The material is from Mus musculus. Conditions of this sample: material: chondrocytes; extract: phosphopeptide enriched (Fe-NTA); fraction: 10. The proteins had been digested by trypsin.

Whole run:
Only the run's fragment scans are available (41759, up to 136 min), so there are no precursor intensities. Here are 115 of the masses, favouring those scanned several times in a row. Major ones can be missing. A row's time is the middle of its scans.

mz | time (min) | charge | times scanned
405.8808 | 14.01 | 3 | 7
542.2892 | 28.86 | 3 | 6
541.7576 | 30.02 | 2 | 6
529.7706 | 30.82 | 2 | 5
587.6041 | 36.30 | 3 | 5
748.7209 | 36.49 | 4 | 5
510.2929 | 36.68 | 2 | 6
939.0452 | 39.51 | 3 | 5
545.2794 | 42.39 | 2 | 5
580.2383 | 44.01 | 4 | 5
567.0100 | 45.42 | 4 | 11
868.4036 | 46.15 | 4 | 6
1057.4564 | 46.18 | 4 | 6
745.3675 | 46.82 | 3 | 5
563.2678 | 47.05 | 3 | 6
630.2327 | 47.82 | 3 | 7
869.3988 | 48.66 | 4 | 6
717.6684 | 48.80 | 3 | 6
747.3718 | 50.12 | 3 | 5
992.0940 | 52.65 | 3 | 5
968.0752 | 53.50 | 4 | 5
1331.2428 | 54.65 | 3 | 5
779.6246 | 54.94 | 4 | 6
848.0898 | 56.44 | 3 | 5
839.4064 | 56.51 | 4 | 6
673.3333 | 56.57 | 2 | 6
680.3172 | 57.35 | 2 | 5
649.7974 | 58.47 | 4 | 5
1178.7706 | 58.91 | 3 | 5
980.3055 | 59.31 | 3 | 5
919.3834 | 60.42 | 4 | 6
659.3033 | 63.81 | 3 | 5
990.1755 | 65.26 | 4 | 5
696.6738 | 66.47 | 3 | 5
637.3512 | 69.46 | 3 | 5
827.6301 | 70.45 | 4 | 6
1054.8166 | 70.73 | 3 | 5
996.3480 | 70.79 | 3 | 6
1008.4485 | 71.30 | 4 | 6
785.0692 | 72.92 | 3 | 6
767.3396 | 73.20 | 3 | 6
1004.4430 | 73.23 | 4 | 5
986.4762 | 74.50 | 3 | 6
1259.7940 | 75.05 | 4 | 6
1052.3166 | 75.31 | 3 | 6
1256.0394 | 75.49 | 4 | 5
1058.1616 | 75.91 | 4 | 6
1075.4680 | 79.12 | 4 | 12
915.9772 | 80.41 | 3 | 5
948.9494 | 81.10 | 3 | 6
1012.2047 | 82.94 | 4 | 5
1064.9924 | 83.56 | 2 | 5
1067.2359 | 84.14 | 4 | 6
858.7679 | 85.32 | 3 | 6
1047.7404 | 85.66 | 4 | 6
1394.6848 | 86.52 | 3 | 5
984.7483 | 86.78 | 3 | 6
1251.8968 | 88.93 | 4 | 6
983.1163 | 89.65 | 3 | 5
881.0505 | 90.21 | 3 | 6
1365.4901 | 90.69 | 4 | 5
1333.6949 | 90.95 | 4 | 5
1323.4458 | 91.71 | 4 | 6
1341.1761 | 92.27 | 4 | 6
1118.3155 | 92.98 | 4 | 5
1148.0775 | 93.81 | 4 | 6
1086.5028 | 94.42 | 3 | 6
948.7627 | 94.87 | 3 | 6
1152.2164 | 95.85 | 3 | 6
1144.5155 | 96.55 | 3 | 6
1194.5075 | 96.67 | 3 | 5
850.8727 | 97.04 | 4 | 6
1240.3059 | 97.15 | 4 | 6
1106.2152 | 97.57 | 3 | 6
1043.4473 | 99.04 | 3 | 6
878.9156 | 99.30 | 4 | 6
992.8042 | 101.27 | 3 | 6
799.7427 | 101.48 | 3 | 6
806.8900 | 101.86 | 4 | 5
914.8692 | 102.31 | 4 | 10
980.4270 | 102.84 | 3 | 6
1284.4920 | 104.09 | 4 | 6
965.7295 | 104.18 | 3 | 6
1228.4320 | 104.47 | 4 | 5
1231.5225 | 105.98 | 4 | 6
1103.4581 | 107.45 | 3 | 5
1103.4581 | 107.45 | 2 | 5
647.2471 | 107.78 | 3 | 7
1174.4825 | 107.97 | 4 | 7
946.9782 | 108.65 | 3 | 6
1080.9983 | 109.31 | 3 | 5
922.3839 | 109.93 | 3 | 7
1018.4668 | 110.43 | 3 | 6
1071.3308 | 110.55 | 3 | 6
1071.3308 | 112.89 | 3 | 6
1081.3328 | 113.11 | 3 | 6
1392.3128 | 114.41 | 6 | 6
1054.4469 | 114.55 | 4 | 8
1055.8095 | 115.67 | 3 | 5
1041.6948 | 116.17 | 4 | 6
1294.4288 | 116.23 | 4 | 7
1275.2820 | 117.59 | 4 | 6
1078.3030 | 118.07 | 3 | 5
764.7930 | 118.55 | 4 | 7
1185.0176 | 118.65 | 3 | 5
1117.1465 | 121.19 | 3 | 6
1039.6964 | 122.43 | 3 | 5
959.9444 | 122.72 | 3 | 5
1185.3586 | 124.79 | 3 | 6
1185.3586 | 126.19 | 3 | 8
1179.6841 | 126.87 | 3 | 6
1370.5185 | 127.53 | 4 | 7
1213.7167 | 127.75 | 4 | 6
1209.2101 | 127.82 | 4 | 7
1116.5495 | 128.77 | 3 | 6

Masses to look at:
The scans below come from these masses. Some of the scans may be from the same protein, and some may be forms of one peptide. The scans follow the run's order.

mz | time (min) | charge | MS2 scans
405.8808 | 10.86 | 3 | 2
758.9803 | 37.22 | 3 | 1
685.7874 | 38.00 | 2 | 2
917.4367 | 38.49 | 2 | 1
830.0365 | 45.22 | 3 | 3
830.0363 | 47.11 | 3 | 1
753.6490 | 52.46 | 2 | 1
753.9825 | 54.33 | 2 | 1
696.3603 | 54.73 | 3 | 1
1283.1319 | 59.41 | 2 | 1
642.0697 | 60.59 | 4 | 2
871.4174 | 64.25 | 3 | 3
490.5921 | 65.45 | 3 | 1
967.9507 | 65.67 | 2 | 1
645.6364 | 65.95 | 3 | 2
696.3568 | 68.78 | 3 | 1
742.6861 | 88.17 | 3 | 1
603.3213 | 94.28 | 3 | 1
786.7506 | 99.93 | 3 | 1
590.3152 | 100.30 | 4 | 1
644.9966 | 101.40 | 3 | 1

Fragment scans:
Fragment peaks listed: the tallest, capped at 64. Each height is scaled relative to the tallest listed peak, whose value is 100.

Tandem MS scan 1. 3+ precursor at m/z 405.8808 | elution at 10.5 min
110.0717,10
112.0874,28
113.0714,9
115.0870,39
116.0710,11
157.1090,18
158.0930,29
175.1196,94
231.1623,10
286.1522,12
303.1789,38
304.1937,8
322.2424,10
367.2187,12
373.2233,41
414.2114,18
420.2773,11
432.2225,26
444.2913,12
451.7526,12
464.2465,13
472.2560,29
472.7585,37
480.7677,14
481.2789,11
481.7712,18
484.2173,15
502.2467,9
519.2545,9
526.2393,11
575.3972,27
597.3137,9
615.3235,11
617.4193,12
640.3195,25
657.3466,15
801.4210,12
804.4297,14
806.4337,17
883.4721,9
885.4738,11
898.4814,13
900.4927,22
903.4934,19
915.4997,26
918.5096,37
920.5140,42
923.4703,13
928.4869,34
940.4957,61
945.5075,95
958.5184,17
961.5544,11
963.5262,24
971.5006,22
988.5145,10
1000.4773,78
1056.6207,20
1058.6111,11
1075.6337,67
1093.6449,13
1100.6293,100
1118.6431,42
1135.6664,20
Ions assigned: immonium R-NH3 (112.0874), y1-H2O (157.1090), y1-NH3 (158.0930), y1 (175.1196), b1^2 (231.1623), y3-NH3 (286.1522), y3 (303.1789), p-H3PO4^3 (373.2233), y4-H2O (414.2114), y4 (432.2225), b2 (617.4193), y6-H3PO4 (657.3466)
Likeliest peptide: (tmtpro)-RRS(ph)EGAR
ID confidence: 0.99
Other contenders: none in contention

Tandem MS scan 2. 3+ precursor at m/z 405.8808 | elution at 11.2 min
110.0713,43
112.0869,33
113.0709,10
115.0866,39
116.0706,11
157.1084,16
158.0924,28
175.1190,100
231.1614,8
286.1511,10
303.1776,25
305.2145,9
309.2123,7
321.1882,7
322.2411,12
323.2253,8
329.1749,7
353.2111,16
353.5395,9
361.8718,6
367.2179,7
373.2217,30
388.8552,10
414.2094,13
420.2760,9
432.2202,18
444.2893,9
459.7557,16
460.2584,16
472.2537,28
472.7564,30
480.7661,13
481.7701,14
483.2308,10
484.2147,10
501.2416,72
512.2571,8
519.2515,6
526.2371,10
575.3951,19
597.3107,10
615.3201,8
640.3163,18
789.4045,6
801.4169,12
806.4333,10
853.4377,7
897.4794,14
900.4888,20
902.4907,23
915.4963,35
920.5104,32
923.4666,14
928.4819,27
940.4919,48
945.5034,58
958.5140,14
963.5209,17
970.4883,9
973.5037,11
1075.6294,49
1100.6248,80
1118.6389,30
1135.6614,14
Same precursor as scan 1. Recurring here: that scan's b1^2, y1, y3 and y4.
Ions assigned: immonium R-NH3 (112.0869), y1-H2O (157.1084), y1-NH3 (158.0924), y1 (175.1190), b1^2 (231.1614), y3-NH3 (286.1511), y3 (303.1776), tag ion (305.2145), b2^2 (309.2123), y6-H3PO4^2 (329.1749), p-H3PO4^3 (373.2217), y4-H2O (414.2094), y4 (432.2202), y5-H3PO4 (501.2416), b6-H2O^2 (512.2571), b5 (970.4883)
Likeliest peptide: (tmtpro)-RRS(ph)EGAR
ID confidence: 0.99
Other contenders: none in contention

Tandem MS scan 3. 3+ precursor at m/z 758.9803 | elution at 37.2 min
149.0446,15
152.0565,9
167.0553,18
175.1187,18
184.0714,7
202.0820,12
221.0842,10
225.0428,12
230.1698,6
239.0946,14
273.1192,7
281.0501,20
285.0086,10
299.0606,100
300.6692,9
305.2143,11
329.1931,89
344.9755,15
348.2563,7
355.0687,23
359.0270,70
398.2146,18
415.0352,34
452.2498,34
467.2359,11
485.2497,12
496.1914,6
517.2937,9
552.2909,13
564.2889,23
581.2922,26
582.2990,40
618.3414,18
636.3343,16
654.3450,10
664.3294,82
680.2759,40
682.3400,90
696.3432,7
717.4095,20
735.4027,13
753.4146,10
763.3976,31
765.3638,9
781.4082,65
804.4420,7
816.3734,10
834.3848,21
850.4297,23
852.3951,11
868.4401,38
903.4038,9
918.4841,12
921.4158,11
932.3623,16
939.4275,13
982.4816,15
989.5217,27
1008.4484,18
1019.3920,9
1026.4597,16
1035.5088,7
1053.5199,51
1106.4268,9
Ions assigned: y1 (175.1187), internal SN-H2O (184.0714), internal SN (202.0820), internal SNA (273.1192), tag ion (305.2143), y3 (329.1931), y4-H3PO4 (398.2146), b1 (452.2498), y5-H3PO4 (485.2497), y4 (496.1914), b2-CH4SO (517.2937), b2 (581.2922), y6-H3PO4 (582.2990), b3-CH4SO (618.3414), a3 (654.3450), b3-H2O (664.3294), y6 (680.2759), b3 (682.3400), y7-H3PO4 (696.3432), b4-CH4SO (717.4095), a4 (753.4146), b4-H2O (763.3976), b4 (781.4082), b5-CH4SO (804.4420), b5-H2O (850.4297), b5 (868.4401), b6-CH4SO (918.4841), b6 (982.4816), b7-CH4SO (989.5217), b7-H2O (1035.5088), b7 (1053.5199)
Likeliest peptide: (tmtpro)-M(ox)ETVSNASS(ph)SSNPSS(ph)PGR
ID confidence: 0.35
Other contenders: (tmtpro)-M(ox)ETVSNASSSS(ph)NPSS(ph)PGR (confidence 0.30); (tmtpro)-M(ox)ETVSNASSS(ph)SNPSS(ph)PGR (confidence 0.25); (tmtpro)-M(ox)ETVSNAS(ph)SSSNPSS(ph)PGR (confidence 0.05)
The fragments leave the site open.

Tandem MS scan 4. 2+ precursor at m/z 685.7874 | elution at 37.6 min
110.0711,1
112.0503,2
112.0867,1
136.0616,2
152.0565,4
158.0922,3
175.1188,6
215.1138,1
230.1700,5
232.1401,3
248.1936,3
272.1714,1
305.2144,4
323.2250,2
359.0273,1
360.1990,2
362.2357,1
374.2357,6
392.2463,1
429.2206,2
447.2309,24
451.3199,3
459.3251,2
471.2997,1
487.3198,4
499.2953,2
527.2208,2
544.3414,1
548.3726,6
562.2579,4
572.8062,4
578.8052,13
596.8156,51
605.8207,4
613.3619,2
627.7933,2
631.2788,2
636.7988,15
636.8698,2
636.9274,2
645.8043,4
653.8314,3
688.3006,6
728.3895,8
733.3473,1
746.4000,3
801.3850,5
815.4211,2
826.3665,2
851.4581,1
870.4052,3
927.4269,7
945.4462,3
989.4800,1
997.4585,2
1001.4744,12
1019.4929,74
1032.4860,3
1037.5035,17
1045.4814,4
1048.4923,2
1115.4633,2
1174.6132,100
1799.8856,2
Ions assigned: immonium R-NH3 (112.0867), y1-NH3 (158.0922), y1 (175.1188), y2-NH3 (215.1138), y2 (232.1401), tag ion (305.2144), y3 (360.1990), y4-H2O (429.2206), y4 (447.2309), b2-H3PO4 (487.3198), b3-H3PO4 (544.3414), y5 (562.2579), y6-H3PO4 (631.2788), p-H3PO4^2 (636.7988), y7-H3PO4 (688.3006), y8-H3PO4 (801.3850), b5-H3PO4 (826.3665)
Likeliest peptide: (tmtpro)-S(ph)IGS(ph)DSQGR
ID confidence: 0.99
Other contenders: none in contention

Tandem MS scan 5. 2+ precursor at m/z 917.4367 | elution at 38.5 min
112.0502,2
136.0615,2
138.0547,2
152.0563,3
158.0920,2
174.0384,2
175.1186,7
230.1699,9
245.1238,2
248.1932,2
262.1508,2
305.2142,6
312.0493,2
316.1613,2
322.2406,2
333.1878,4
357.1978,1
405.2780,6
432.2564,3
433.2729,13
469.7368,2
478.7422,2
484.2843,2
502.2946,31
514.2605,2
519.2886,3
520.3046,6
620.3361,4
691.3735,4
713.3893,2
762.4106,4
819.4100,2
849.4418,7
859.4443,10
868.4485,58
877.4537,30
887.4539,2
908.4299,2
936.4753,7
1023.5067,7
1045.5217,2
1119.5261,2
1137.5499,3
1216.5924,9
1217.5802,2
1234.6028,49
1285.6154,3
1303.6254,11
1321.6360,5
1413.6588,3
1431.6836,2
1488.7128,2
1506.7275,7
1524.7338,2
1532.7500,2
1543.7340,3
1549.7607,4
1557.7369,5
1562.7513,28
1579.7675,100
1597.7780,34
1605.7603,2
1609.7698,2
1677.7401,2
Ions assigned: y1-NH3 (158.0920), y1 (175.1186), y2-NH3 (245.1238), y2 (262.1508), tag ion (305.2142), y3-NH3 (316.1613), y3 (333.1878), a1 (405.2780), y4 (432.2564), b1 (433.2729), b2-H3PO4 (502.2946), y5 (519.2886), y6 (620.3361), y7 (691.3735), b4-H3PO4 (713.3893), y8 (762.4106), y9 (849.4418), p-H3PO4^2 (868.4485), b6-H3PO4 (887.4539), p-H2O^2 (908.4299), y10 (936.4753), y11 (1023.5067), b8-H3PO4 (1045.5217), y12 (1137.5499), y13-H2O (1216.5924), y13-NH3 (1217.5802), y13 (1234.6028), y14-H3PO4 (1303.6254)
Likeliest peptide: (tmtpro)-QS(ph)PNSSSAATSVASR
ID confidence: 0.99
Other contenders: none in contention

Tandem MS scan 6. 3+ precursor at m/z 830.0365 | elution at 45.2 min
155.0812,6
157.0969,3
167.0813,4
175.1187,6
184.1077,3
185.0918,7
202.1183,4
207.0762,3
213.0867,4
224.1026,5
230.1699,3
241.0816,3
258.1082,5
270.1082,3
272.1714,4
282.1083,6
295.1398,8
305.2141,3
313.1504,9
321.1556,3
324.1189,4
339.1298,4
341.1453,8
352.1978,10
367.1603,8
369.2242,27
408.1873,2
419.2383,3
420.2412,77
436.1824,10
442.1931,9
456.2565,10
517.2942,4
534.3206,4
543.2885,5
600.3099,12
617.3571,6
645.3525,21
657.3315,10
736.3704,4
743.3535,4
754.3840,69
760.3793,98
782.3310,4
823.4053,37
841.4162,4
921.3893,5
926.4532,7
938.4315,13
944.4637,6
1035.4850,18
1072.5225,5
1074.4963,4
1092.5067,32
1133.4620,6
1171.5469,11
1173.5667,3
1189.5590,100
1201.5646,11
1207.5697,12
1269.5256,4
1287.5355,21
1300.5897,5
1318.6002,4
Ions assigned: internal PG (155.0812), internal PS-CO (157.0969), internal PS-H2O (167.0813), y1 (175.1187), internal PS (185.0918), internal DP (213.0867), internal QE (258.1082), internal GPD (270.1082), y2 (272.1714), internal PSQ-H2O (295.1398), tag ion (305.2141), internal PSQ (313.1504), internal PQD (341.1453), y3-NH3 (352.1978), internal PGPD (367.1603), y3 (369.2242), b1 (420.2412), internal PSQE (442.1931), y4 (456.2565), b2 (517.2942), y5 (543.2885), y6 (600.3099), a3 (617.3571), b3 (645.3525), y7 (657.3315), y8-H2O (736.3704), b4-NH3 (743.3535), y8 (754.3840), b4 (760.3793), y9-H3PO4 (823.4053), y9 (921.3893), b6-H2O (926.4532), y10-H3PO4 (938.4315), b6 (944.4637), y11-H3PO4 (1035.4850), b7 (1072.5225), y12-H3PO4 (1092.5067), y11 (1133.4620), a8 (1173.5667), y13-H3PO4 (1189.5590), b8 (1201.5646), y13-H2O (1269.5256), y13 (1287.5355), y14-H3PO4 (1318.6002)
Likeliest peptide: (tmtpro)-DPQDPSQEPGPDS(ph)PGGSSPPR
ID confidence: 0.99
Other contenders: none in contention

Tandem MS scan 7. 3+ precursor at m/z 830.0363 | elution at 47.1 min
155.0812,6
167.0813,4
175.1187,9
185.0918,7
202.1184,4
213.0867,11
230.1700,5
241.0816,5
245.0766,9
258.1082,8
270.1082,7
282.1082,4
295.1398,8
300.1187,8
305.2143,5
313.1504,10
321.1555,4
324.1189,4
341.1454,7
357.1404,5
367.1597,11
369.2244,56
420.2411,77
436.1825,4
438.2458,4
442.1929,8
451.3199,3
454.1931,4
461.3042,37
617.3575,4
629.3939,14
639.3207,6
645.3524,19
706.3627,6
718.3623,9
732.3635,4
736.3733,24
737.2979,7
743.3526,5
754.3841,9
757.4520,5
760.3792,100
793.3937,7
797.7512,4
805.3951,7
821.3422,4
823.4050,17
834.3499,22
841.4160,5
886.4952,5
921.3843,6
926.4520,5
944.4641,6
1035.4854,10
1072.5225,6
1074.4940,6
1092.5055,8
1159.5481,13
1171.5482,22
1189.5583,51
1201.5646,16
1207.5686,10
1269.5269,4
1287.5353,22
Same precursor as scan 6, but 2 min later. A modification may sit on another residue here, which would move the fragments between the two sites. Shared peaks include scan 6's b4, b6, b7, b8, y1, y3, y9 and y13.
Ions assigned: internal PG (155.0812), internal PS-H2O (167.0813), y1 (175.1187), internal PS (185.0918), internal DP (213.0867), internal QE (258.1082), internal GPD (270.1082), internal DPS-H2O (282.1082), internal PSQ-H2O (295.1398), internal DPS (300.1187), tag ion (305.2143), internal PSQ (313.1504), internal PQD (341.1454), internal GPDS (357.1404), internal PGPD (367.1597), y3 (369.2244), b1 (420.2411), y4-H3PO4 (438.2458), internal PSQE (442.1929), internal PGPDS (454.1931), a3 (617.3575), y7-H3PO4 (639.3207), b3 (645.3524), y8-H3PO4 (736.3733), y7 (737.2979), b4-NH3 (743.3526), b4 (760.3792), y9-H3PO4 (823.4050), y8 (834.3499), y9 (921.3843), b6-H2O (926.4520), b6 (944.4641), y11-H3PO4 (1035.4854), b7 (1072.5225), y12-H3PO4 (1092.5055), y13-H3PO4 (1189.5583), b8 (1201.5646), y13-H2O (1269.5269), y13 (1287.5353)
Likeliest peptide: (tmtpro)-DPQDPSQEPGPDSPGGSS(ph)PPR
ID confidence: 0.95
Other contenders: none in contention

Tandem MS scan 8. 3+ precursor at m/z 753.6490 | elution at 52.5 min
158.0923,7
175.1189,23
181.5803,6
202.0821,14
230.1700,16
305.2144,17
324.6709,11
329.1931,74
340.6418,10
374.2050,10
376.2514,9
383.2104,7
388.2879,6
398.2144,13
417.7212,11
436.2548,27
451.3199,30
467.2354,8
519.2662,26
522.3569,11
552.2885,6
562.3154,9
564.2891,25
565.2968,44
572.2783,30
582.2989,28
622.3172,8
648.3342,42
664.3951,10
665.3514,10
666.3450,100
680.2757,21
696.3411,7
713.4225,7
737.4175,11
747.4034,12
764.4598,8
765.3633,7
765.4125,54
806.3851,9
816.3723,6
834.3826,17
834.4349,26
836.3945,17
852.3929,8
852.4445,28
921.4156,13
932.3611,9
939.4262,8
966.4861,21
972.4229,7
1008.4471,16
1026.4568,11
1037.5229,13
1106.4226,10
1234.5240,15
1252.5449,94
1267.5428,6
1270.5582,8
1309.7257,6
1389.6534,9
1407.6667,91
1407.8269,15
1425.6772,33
Ions assigned: y1-NH3 (158.0923), y1 (175.1189), internal SN (202.0821), tag ion (305.2144), y3 (329.1931), y6^2 (340.6418), y4-H3PO4 (398.2144), b1 (436.2548), b2 (565.2968), y6-H3PO4 (582.2989), b3-H2O (648.3342), b3 (666.3450), y6 (680.2757), y7-H3PO4 (696.3411), a4 (737.4175), b4-H2O (747.4034), b4 (765.4125), b5-H2O (834.4349), b5 (852.4445), b6 (966.4861), b7 (1037.5229)
Likeliest peptide: (tmtpro)-METVSNASSSS(ph)NPSS(ph)PGR
ID confidence: 0.40
Other contenders: (tmtpro)-METVSNASSS(ph)SNPSS(ph)PGR (confidence 0.30); (tmtpro)-METVSNASS(ph)SSNPSS(ph)PGR (confidence 0.20); (tmtpro)-METVSNAS(ph)SSSNPSS(ph)PGR (confidence 0.05)
The fragments leave the site open.

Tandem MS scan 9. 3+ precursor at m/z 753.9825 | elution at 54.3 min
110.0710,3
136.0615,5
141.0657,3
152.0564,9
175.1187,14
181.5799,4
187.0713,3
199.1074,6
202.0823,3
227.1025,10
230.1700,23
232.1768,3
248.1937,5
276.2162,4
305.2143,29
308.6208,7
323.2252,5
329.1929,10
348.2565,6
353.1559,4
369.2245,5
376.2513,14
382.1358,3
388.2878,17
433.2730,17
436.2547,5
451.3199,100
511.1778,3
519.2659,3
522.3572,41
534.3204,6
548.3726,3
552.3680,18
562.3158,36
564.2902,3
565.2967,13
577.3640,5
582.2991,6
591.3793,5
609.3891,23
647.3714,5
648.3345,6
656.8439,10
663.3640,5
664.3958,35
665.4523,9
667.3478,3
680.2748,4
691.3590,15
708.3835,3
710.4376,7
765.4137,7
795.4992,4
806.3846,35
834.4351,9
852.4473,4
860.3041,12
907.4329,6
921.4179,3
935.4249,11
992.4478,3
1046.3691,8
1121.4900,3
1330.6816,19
Ions assigned: y1 (175.1187), tag ion (305.2143), y3 (329.1929), b1 (436.2547), b2 (565.2967), y6-H3PO4 (582.2991), b3-H2O (648.3345), y6 (680.2748), b4 (765.4137), b5-H2O (834.4351), b5 (852.4473)
Likeliest peptide: (tmtpro)-METVSNASSSS(ph)NPSS(ph)PGR with an M+1 precursor
ID confidence: 0.20
Other contenders: (tmtpro)-METVSNASSS(ph)SNPSS(ph)PGR with an M+1 precursor (confidence 0.20); (tmtpro)-METVSNASS(ph)SSNPSS(ph)PGR with an M+1 precursor (confidence 0.15); (tmtpro)-METVSNAS(ph)SSSNPSS(ph)PGR with an M+1 precursor (confidence 0.15); none of these (confidence 0.30)
The fragments leave the site open.

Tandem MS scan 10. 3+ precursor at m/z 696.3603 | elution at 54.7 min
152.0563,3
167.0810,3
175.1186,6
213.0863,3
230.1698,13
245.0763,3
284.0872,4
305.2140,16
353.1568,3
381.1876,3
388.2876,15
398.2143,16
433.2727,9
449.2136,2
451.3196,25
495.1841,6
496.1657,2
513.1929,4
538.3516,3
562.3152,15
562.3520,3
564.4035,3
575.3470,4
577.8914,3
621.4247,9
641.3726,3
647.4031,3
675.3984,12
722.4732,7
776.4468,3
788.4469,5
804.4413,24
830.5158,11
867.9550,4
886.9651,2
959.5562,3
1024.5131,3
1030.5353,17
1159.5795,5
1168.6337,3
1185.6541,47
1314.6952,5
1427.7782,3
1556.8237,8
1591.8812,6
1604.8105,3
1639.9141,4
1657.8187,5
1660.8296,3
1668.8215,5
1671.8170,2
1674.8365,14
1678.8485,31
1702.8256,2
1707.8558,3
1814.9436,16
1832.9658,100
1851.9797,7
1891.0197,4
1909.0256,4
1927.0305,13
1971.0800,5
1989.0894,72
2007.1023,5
Ions assigned: y1 (175.1186), tag ion (305.2140), y4-H3PO4 (398.2143), b1 (433.2727), b2 (562.3152), a3 (647.4031), b3 (675.3984), a4 (776.4468), internal PEEK(tmtpro) (788.4469), b4 (804.4413), y5-H3PO4 (830.5158), y6-H3PO4 (959.5562), b6 (1030.5353), b7 (1159.5795), y8-H3PO4 (1185.6541), y9-H3PO4 (1314.6952), y10-H3PO4 (1427.7782), y11-H3PO4 (1556.8237), b8 (1591.8812)
Likeliest peptide: (tmtpro)-QELEPEEK(tmtpro)PGS(ph)R
ID confidence: 0.99
Other contenders: none in contention

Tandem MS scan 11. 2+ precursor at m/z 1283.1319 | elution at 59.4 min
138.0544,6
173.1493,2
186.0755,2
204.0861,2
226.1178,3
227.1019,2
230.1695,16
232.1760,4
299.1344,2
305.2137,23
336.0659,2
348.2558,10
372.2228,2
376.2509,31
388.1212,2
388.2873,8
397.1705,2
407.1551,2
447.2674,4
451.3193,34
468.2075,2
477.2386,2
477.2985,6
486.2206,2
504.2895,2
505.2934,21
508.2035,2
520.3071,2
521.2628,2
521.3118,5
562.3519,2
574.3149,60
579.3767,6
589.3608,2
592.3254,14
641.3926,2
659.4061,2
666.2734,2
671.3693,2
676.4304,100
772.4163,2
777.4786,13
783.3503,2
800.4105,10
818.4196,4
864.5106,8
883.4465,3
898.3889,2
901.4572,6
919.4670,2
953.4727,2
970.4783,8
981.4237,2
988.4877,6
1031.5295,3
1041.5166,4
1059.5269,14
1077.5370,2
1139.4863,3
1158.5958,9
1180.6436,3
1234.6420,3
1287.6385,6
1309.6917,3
Ions assigned: internal PQ (226.1178), internal PE (227.1019), tag ion (305.2137), a1 (348.2558), b1 (376.2509), y1 (451.3193), a2 (477.2985), internal PETSA (486.2206), b2 (505.2934), y2-NH3 (562.3519), b3-H3PO4 (574.3149), y2 (579.3767), y3-NH3 (659.4061), b4-H3PO4 (671.3693), y3 (676.4304), y4 (777.4786), b5-H3PO4 (800.4105), y5 (864.5106), b5 (898.3889), b6-H3PO4 (901.4572), b6-H2O (981.4237), b7-H3PO4 (988.4877), b8-H3PO4 (1059.5269), b8-H2O (1139.4863), b9-H3PO4 (1158.5958), y8 (1180.6436), b10-H3PO4 (1287.6385), y9 (1309.6917)
Likeliest peptide: (tmtpro)-AES(ph)PETSAVESTQSTPQK(tmtpro)
ID confidence: 0.65
Other contenders: (tmtpro)-AESPETS(ph)AVESTQSTPQK(tmtpro) (confidence 0.25)
The fragments leave the site open.

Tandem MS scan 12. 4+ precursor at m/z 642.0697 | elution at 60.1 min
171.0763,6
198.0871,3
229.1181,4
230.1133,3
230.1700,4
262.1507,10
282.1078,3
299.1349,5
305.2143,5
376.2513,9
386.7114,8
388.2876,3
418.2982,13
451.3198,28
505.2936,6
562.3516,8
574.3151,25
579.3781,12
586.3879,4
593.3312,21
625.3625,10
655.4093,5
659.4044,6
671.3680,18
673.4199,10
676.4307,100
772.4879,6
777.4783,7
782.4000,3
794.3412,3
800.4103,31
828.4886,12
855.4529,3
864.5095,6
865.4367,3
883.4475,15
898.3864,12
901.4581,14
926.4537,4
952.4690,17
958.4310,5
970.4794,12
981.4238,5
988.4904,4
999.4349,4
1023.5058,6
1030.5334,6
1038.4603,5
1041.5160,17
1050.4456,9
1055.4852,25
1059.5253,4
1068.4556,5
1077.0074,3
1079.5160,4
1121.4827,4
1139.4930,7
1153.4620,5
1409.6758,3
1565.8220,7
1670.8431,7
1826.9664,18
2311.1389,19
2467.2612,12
Ions assigned: internal VE (229.1181), internal TQ (230.1133), tag ion (305.2143), b1 (376.2513), y1 (451.3198), b2 (505.2936), y2-NH3 (562.3516), b3-H3PO4 (574.3151), y2 (579.3781), y3-NH3 (659.4044), b4-H3PO4 (671.3680), y3 (676.4307), y4 (777.4783), b5-H3PO4 (800.4103), y5 (864.5095), b5 (898.3864), b6-H3PO4 (901.4581), b6-H2O (981.4238), b7-H3PO4 (988.4904), b6 (999.4349), b8-H3PO4 (1059.5253), b7-H2O (1068.4556), b8-H2O (1139.4930)
Likeliest peptide: (tmtpro)-AES(ph)PETSAVESTQSTPQK(tmtpro)
ID confidence: 0.99
Other contenders: none in contention

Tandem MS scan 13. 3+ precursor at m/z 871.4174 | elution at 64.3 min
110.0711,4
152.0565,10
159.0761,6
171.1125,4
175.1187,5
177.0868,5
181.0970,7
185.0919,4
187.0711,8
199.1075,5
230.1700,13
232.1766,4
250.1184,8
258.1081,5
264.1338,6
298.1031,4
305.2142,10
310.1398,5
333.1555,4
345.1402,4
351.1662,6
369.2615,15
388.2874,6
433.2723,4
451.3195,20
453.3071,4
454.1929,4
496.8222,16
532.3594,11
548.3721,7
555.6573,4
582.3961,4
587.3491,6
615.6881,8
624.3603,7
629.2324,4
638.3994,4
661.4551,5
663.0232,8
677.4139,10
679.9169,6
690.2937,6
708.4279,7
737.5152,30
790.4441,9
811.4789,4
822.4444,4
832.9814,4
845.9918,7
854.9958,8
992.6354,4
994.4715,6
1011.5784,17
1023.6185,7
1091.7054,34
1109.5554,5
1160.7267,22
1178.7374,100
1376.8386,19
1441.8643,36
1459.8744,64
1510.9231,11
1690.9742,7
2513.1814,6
Ions assigned: y2-H2O (159.0761), internal PT-CO (171.1125), y2 (177.0868), internal PT-H2O (181.0970), internal SP (185.0919), internal EG (187.0711), internal PT (199.1075), internal GEA (258.1081), tag ion (305.2142), y4-H2O (345.1402), b1^2 (369.2615), b3^2 (453.3071), b4^2 (496.8222), b7^2 (638.3994), b8-H2O^2 (679.9169), y7 (690.2937), b1 (737.5152), b4 (992.6354), b5 (1091.7054), b6-H2O (1160.7267), b6 (1178.7374), b8 (1376.8386), b9-H3PO4 (1459.8744)
Likeliest peptide: (tmtpro)-K(tmtpro)PASVSPTT(ph)PTS(ph)PTEGEAS
ID confidence: 0.65
Other contenders: (tmtpro)-K(tmtpro)PASVSPT(ph)TPTS(ph)PTEGEAS (confidence 0.10); (tmtpro)-K(tmtpro)PASVSPTT(ph)PT(ph)SPTEGEAS (confidence 0.10); (tmtpro)-K(tmtpro)PASVSPTTPT(ph)S(ph)PTEGEAS (confidence 0.05)
The fragments leave the site open.

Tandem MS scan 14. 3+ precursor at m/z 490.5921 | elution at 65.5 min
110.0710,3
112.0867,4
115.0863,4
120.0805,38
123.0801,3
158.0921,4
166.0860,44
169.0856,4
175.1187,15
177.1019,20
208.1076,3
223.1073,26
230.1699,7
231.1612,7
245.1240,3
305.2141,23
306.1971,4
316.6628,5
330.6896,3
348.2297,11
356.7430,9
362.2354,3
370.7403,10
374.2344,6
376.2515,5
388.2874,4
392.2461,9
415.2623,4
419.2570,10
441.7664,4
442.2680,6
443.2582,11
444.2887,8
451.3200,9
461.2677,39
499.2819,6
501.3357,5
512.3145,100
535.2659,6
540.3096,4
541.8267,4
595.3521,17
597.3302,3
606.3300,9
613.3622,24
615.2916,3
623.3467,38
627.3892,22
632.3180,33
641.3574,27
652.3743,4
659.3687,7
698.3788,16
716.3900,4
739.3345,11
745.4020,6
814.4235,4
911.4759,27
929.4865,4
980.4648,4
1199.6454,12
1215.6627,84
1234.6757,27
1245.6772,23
Ions assigned: immonium R-NH3 (112.0867), y1-NH3 (158.0921), y1 (175.1187), b1^2 (231.1612), y2-NH3 (245.1240), tag ion (305.2141), y5^2 (316.6628), b4-H3PO4^2 (370.7403), b6-H3PO4^2 (499.2819), y4 (535.2659), y5-NH3 (615.2916), b3-H3PO4 (627.3892), y5 (632.3180), y6 (745.4020), y7-H3PO4 (814.4235), y8-H3PO4 (911.4759)
Likeliest peptide: (tmtpro)-RPS(ph)LPC(cam)ISR
ID confidence: 0.99
Other contenders: none in contention

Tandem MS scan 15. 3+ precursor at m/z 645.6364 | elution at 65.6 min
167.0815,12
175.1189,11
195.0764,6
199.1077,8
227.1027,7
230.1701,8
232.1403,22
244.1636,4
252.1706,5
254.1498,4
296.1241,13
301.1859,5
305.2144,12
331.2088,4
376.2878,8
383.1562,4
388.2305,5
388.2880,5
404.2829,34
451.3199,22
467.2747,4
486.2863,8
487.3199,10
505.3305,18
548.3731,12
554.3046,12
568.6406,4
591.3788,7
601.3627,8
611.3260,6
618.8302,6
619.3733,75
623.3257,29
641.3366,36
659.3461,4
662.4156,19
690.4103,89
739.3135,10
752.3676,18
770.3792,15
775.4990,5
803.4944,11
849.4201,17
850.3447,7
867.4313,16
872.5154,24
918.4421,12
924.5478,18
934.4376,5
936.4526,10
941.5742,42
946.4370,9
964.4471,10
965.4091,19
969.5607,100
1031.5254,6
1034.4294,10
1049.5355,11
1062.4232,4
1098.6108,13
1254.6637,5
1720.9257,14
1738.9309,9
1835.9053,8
Ions assigned: y1 (175.1189), internal PE-CO (199.1077), internal PE (227.1027), y2 (232.1403), internal PGV (254.1498), tag ion (305.2144), y3 (331.2088), a1 (376.2878), y4 (388.2305), b1 (404.2829), b2-H2O (487.3199), b2 (505.3305), y6-H3PO4 (554.3046), a3 (591.3788), b3-H2O (601.3627), b3 (619.3733), y7-H3PO4 (641.3366), a4 (662.4156), b4 (690.4103), y7 (739.3135), y8-H3PO4 (770.3792), a5 (775.4990), b5 (803.4944), y8-H2O (850.3447), y9-H3PO4 (867.4313), b6-H3PO4 (872.5154), y9 (965.4091), b7-H3PO4 (969.5607), y10-H3PO4 (1034.4294), b7-H2O (1049.5355), b8-H3PO4 (1098.6108)
Likeliest peptide: (tmtpro)-VTNAIS(ph)PESS(ph)PGVGR
ID confidence: 0.98
Other contenders: none in contention

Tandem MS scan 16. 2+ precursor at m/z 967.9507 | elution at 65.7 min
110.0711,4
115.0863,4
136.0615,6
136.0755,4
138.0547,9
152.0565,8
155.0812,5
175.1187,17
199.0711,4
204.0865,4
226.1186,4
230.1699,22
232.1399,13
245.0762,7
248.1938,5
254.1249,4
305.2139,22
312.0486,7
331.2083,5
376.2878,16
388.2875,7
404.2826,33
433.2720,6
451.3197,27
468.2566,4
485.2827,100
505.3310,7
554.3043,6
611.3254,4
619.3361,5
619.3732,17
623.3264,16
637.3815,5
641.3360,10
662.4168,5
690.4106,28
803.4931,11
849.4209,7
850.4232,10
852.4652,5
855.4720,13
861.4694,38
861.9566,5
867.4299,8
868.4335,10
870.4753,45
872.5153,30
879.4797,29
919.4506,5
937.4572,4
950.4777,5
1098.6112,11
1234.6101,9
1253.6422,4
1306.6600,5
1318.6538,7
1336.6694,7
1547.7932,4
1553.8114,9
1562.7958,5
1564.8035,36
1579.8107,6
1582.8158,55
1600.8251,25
The same neutral mass as scan 15, in a different charge state and at about the same time. Recurring here: scan 15's b1, b2, b3, b4, b5, y1, y2 and y3.
Ions assigned: y1 (175.1187), y2 (232.1399), tag ion (305.2139), y3 (331.2083), a1 (376.2878), b1 (404.2826), y5-NH3 (468.2566), y5 (485.2827), b2 (505.3310), y6-H3PO4 (554.3043), b3 (619.3732), y7-H3PO4 (641.3360), a4 (662.4168), b4 (690.4106), b5 (803.4931), y9-H3PO4 (867.4299), b6-H3PO4 (872.5153), b8-H3PO4 (1098.6112)
Likeliest peptide: (tmtpro)-VTNAIS(ph)PESS(ph)PGVGR
ID confidence: 0.98
Other contenders: none in contention

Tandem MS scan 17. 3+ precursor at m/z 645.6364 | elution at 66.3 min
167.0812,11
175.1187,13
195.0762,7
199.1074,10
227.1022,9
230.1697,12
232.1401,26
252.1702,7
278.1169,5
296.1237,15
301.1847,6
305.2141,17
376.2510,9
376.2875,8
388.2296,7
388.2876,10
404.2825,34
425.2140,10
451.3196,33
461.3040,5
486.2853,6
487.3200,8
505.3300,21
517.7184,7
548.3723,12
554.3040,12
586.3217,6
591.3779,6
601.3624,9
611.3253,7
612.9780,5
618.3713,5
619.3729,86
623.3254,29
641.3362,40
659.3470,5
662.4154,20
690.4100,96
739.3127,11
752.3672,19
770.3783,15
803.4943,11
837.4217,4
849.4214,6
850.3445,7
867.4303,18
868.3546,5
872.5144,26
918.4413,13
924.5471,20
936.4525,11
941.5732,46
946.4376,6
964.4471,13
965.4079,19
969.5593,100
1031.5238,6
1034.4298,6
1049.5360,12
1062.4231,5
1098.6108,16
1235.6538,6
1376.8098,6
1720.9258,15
The same precursor as scan 15. The peaks in common include scan 15's b3, b4, b5, y1, y2, y4, y7 and y9.
Ions assigned: y1 (175.1187), internal PE-CO (199.1074), internal PE (227.1022), y2 (232.1401), tag ion (305.2141), a1 (376.2875), y4 (388.2296), b1 (404.2825), b2-H2O (487.3200), b2 (505.3300), y10-H3PO4^2 (517.7184), y6-H3PO4 (554.3040), a3 (591.3779), b3-H2O (601.3624), p-H3PO4^3 (612.9780), b3 (619.3729), y7-H3PO4 (641.3362), a4 (662.4154), b4 (690.4100), y7 (739.3127), y8-H3PO4 (770.3783), b5 (803.4943), y8-H2O (850.3445), y9-H3PO4 (867.4303), y8 (868.3546), b6-H3PO4 (872.5144), y9 (965.4079), b7-H3PO4 (969.5593), y10-H3PO4 (1034.4298), b7-H2O (1049.5360), b8-H3PO4 (1098.6108)
Likeliest peptide: (tmtpro)-VTNAIS(ph)PESS(ph)PGVGR
ID confidence: 0.99
Other contenders: none in contention

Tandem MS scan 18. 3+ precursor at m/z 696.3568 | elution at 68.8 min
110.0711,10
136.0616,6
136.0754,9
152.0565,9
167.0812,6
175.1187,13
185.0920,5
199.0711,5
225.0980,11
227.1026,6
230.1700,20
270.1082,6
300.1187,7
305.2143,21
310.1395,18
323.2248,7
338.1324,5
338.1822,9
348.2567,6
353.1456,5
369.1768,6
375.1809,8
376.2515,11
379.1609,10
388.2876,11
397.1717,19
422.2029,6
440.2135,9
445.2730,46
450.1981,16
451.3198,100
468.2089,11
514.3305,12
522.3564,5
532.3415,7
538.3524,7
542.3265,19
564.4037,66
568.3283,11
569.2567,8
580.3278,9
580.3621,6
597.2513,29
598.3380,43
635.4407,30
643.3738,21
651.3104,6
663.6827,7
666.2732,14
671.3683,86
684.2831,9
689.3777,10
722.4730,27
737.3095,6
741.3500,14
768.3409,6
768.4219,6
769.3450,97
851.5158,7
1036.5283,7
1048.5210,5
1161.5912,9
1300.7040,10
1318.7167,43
Ions assigned: internal PE (227.1026), internal PDS (300.1187), tag ion (305.2143), internal PPD (310.1395), a1 (348.2567), b1 (376.2515), internal PPDS (397.1717), b2-H3PO4 (445.2730), y1 (451.3198), internal PPDSA (468.2089), b3-H3PO4 (542.3265), y2 (564.4037), internal PPDSAE (597.2513), y3 (635.4407), b4-H3PO4 (671.3683), y4 (722.4730), a4 (741.3500), b5-H3PO4 (768.4219), b4 (769.3450), y5 (851.5158), y10-H2O (1300.7040), y10 (1318.7167)
Likeliest peptide: (tmtpro)-AS(ph)PEPPDSAESALK(tmtpro)
ID confidence: 0.99
Other contenders: none in contention

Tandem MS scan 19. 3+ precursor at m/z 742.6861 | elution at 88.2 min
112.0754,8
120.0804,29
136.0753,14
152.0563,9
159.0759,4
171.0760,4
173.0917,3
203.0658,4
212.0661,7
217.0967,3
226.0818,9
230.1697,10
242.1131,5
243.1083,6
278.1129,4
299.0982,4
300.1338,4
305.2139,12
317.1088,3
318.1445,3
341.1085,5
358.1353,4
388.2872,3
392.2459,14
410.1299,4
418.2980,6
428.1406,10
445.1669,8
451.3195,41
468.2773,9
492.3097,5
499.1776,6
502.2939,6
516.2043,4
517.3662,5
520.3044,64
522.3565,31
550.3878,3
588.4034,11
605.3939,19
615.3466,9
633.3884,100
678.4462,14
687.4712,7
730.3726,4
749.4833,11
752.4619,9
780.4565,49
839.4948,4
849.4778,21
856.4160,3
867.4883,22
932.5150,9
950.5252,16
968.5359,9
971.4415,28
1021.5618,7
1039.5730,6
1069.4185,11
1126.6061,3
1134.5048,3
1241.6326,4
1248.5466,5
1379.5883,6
Ions assigned: no assignments
Likeliest peptide: unknown

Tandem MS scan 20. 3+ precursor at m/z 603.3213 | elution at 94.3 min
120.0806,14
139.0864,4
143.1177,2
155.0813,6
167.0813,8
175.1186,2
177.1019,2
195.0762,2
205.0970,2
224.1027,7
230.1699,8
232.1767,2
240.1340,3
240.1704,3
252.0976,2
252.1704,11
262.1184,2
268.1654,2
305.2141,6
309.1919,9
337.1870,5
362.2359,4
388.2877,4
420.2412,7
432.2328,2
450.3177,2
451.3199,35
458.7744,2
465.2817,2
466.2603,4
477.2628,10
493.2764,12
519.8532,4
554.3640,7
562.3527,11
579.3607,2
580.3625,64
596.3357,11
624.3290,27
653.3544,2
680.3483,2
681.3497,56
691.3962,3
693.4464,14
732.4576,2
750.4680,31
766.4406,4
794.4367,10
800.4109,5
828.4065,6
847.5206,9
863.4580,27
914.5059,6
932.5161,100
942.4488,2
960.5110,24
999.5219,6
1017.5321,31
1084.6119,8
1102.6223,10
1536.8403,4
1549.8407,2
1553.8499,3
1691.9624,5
Ions assigned: immonium F (120.0806), internal PG (155.0813), internal GF-CO (177.1019), internal GF (205.0970), internal GFG (262.1184), internal PGI (268.1654), tag ion (305.2141), b1 (420.2412), y1 (451.3199), y6-H3PO4^2 (458.7744), b2 (477.2628), y2-H2O (562.3527), y2 (580.3625), a3 (596.3357), b3 (624.3290), a4 (653.3544), b4 (681.3497), y3 (693.4464), y4-H2O (732.4576), y4 (750.4680), a5 (766.4406), b5 (794.4367), y5 (847.5206), b6-H3PO4 (863.4580), b7-H3PO4 (960.5110), b8-H3PO4 (1017.5321)
Likeliest peptide: (tmtpro)-DGFGLS(ph)PGIEK(tmtpro)
ID confidence: 0.99
Other contenders: none in contention

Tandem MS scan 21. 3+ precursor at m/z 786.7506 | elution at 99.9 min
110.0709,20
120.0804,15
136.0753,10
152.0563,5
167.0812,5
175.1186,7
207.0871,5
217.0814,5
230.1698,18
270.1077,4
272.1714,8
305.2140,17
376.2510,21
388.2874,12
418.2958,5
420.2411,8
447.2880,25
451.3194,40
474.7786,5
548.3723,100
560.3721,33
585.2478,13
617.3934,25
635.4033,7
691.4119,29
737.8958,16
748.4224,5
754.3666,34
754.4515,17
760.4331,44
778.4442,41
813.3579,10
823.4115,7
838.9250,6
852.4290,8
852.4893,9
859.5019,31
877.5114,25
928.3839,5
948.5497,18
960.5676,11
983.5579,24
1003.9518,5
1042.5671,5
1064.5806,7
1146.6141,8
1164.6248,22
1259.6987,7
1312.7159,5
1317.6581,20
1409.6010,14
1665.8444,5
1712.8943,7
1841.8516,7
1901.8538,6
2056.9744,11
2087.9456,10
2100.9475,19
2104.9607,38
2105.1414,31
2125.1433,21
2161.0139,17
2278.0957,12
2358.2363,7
Ions assigned: immonium H (110.0709), internal DT (217.0814), tag ion (305.2140), b1 (376.2510), b2 (447.2880), y1 (451.3194), y2 (548.3723), b3 (560.3721), y3-H3PO4 (617.3934), b4 (691.4119), y4-H3PO4 (754.4515), b5-H2O (760.4331), b5 (778.4442), y4 (852.4290), b6-H2O (859.5019), b6 (877.5114), b7 (948.5497), y7-H3PO4 (983.5579), b9-H2O (1146.6141), b9 (1164.6248), b10-H2O (1259.6987), y10-H3PO4 (1312.7159), b15-H3PO4 (1712.8943), p (2358.2363)
Likeliest peptide: (tmtpro)-AALMSVADTLGTAHS(ph)PK(tmtpro)
ID confidence: 0.98
Other contenders: none in contention

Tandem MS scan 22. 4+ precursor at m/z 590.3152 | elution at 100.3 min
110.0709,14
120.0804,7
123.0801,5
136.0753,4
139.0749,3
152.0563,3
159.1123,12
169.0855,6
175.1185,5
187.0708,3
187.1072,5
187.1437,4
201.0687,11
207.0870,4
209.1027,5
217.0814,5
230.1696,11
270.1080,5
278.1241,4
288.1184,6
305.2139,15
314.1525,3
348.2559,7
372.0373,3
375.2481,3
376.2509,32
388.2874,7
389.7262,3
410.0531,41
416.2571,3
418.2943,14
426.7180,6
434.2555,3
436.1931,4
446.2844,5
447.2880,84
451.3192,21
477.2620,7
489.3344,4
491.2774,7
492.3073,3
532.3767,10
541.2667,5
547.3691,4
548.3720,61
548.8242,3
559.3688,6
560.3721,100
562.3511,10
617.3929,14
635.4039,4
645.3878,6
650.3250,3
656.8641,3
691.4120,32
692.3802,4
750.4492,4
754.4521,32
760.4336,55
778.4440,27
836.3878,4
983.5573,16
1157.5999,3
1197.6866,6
Same neutral mass as scan 21, at another charge and at about the same time. Shared peaks include scan 21's b1, b2, b3, b4, b5, y1 and y2.
Ions assigned: immonium H (110.0709), internal SV-CO (159.1123), internal AD (187.0708), internal SV (187.1072), internal AH (209.1027), internal DT (217.0814), internal ADT-H2O (270.1080), internal ADT (288.1184), tag ion (305.2139), a1 (348.2559), b1 (376.2509), y4^2 (426.7180), b2 (447.2880), y1 (451.3192), a3 (532.3767), y7^2 (541.2667), y2 (548.3720), y8-H3PO4^2 (548.8242), b3 (560.3721), y3-H3PO4 (617.3929), y10-H3PO4^2 (656.8641), b4 (691.4120), y11-H3PO4^2 (692.3802), a5 (750.4492), y4-H3PO4 (754.4521), b5-H2O (760.4336), b5 (778.4440), y7-H3PO4 (983.5573), y9-H3PO4 (1197.6866)
Likeliest peptide: (tmtpro)-AALMSVADTLGTAHS(ph)PK(tmtpro)
ID confidence: 0.98
Other contenders: none in contention

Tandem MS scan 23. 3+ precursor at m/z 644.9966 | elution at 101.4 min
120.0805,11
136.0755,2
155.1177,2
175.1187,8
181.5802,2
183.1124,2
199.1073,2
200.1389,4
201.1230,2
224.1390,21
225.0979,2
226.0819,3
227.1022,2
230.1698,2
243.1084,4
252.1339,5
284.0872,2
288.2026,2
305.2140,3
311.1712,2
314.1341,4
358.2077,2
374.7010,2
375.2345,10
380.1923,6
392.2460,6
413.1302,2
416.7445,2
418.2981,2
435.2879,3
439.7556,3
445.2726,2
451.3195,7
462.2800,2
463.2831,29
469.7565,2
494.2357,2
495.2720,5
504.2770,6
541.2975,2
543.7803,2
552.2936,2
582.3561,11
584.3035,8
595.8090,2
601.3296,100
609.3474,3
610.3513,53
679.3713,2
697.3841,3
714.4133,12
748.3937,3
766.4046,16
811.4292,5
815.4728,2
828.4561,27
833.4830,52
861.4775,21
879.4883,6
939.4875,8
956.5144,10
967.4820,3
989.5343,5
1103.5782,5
Ions assigned: immonium F (120.0805), y1 (175.1187), internal SL-H2O (183.1124), internal PE-CO (199.1073), internal SL (201.1230), internal PE (227.1022), internal QN (243.1084), y2 (288.2026), tag ion (305.2140), internal PES (314.1341), y3-NH3 (358.2077), y3 (375.2345), b1 (392.2460), a2 (435.2879), b2-H2O (445.2726), b2 (463.2831), y8-H2O^2 (469.7565), y4 (504.2770), a3 (582.3561), y5-NH3 (584.3035), y5 (601.3296), b3 (610.3513), b4-H2O (679.3713), b4 (697.3841), y6 (714.4133), b5-H3PO4 (766.4046), y7-NH3 (811.4292), y7 (828.4561), b6-H3PO4 (879.4883), y8-NH3 (939.4875), y8 (956.5144)
Likeliest peptide: (tmtpro)-SAFSS(ph)LQNIPESLR
ID confidence: 0.85
Other contenders: (tmtpro)-SAFS(ph)SLQNIPESLR (confidence 0.10)
The fragments leave the site open.

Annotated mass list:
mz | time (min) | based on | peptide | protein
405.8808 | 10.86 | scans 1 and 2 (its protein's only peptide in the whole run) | (tmtpro)-RRS(ph)EGAR | Tut1 (rests on one peptide)
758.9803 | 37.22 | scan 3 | (tmtpro)-M(ox)ETVSNASS(ph)SSNPSS(ph)PGR (site uncertain) | Pds5b
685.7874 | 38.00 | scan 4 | (tmtpro)-S(ph)IGS(ph)DSQGR | Pcm1
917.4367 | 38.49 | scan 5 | (tmtpro)-QS(ph)PNSSSAATSVASR | Irf2bpl
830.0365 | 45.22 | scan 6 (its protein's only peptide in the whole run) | (tmtpro)-DPQDPSQEPGPDS(ph)PGGSSPPR | Piezo1 (rests on one peptide)
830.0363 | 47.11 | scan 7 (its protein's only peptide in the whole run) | (tmtpro)-DPQDPSQEPGPDSPGGSS(ph)PPR | Piezo1 (rests on one peptide)
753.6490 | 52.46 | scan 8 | (tmtpro)-METVSNASSSS(ph)NPSS(ph)PGR (site uncertain) | Pds5b
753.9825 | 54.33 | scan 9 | (tmtpro)-METVSNASSSS(ph)NPSS(ph)PGR with an M+1 precursor (only a guess) | Pds5b, if the peptide is right
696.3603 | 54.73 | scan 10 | (tmtpro)-QELEPEEK(tmtpro)PGS(ph)R | Akap9
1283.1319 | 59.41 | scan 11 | (tmtpro)-AES(ph)PETSAVESTQSTPQK(tmtpro) (site uncertain) | Pds5b
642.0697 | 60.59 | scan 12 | (tmtpro)-AES(ph)PETSAVESTQSTPQK(tmtpro) | Pds5b
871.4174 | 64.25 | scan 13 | (tmtpro)-K(tmtpro)PASVSPTT(ph)PTS(ph)PTEGEAS (site uncertain) | Dync1li1
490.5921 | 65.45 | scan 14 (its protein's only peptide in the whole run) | (tmtpro)-RPS(ph)LPC(cam)ISR | Pde3b (rests on one peptide)
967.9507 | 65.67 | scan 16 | (tmtpro)-VTNAIS(ph)PESS(ph)PGVGR | Pcm1
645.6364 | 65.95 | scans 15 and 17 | (tmtpro)-VTNAIS(ph)PESS(ph)PGVGR | Pcm1
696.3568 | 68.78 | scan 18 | (tmtpro)-AS(ph)PEPPDSAESALK(tmtpro) | Irf2bpl
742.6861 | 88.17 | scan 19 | not assigned | -
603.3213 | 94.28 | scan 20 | (tmtpro)-DGFGLS(ph)PGIEK(tmtpro) | Akap9
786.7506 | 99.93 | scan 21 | (tmtpro)-AALMSVADTLGTAHS(ph)PK(tmtpro) | Irf2bpl
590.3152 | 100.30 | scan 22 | (tmtpro)-AALMSVADTLGTAHS(ph)PK(tmtpro) | Irf2bpl
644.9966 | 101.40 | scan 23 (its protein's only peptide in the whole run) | (tmtpro)-SAFSS(ph)LQNIPESLR (site uncertain) | Shroom3 (rests on one peptide)

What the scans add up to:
- Scans 3, 8, 11 and 12: 2 peptides of Sister chromatid cohesion protein PDS5 homolog B (Pds5b, Q4VA53). These scans cover residues 1152-1169 and 1354-1371 of its 1446 residues. Scan 9 may belong here too.
- Scans 4, 15, 16 and 17: 2 peptides of Pericentriolar material 1 protein (Pcm1, Q9R0L6). These scans cover residues 60-74 and 116-124 of its 2025 residues.
- Scans 5, 18, 21 and 22: 3 peptides of Probable E3 ubiquitin-protein ligase IRF2BPL (Irf2bpl, Q8K3X4). These scans cover residues 194-208, 525-538 and 604-620 of its 775 residues.
- Scans 10 and 20: 2 peptides of A kinase anchor protein 9 (Akap9, E9QQ10). These scans cover residues 3319-3330 and 3671-3681 of its 3779 residues.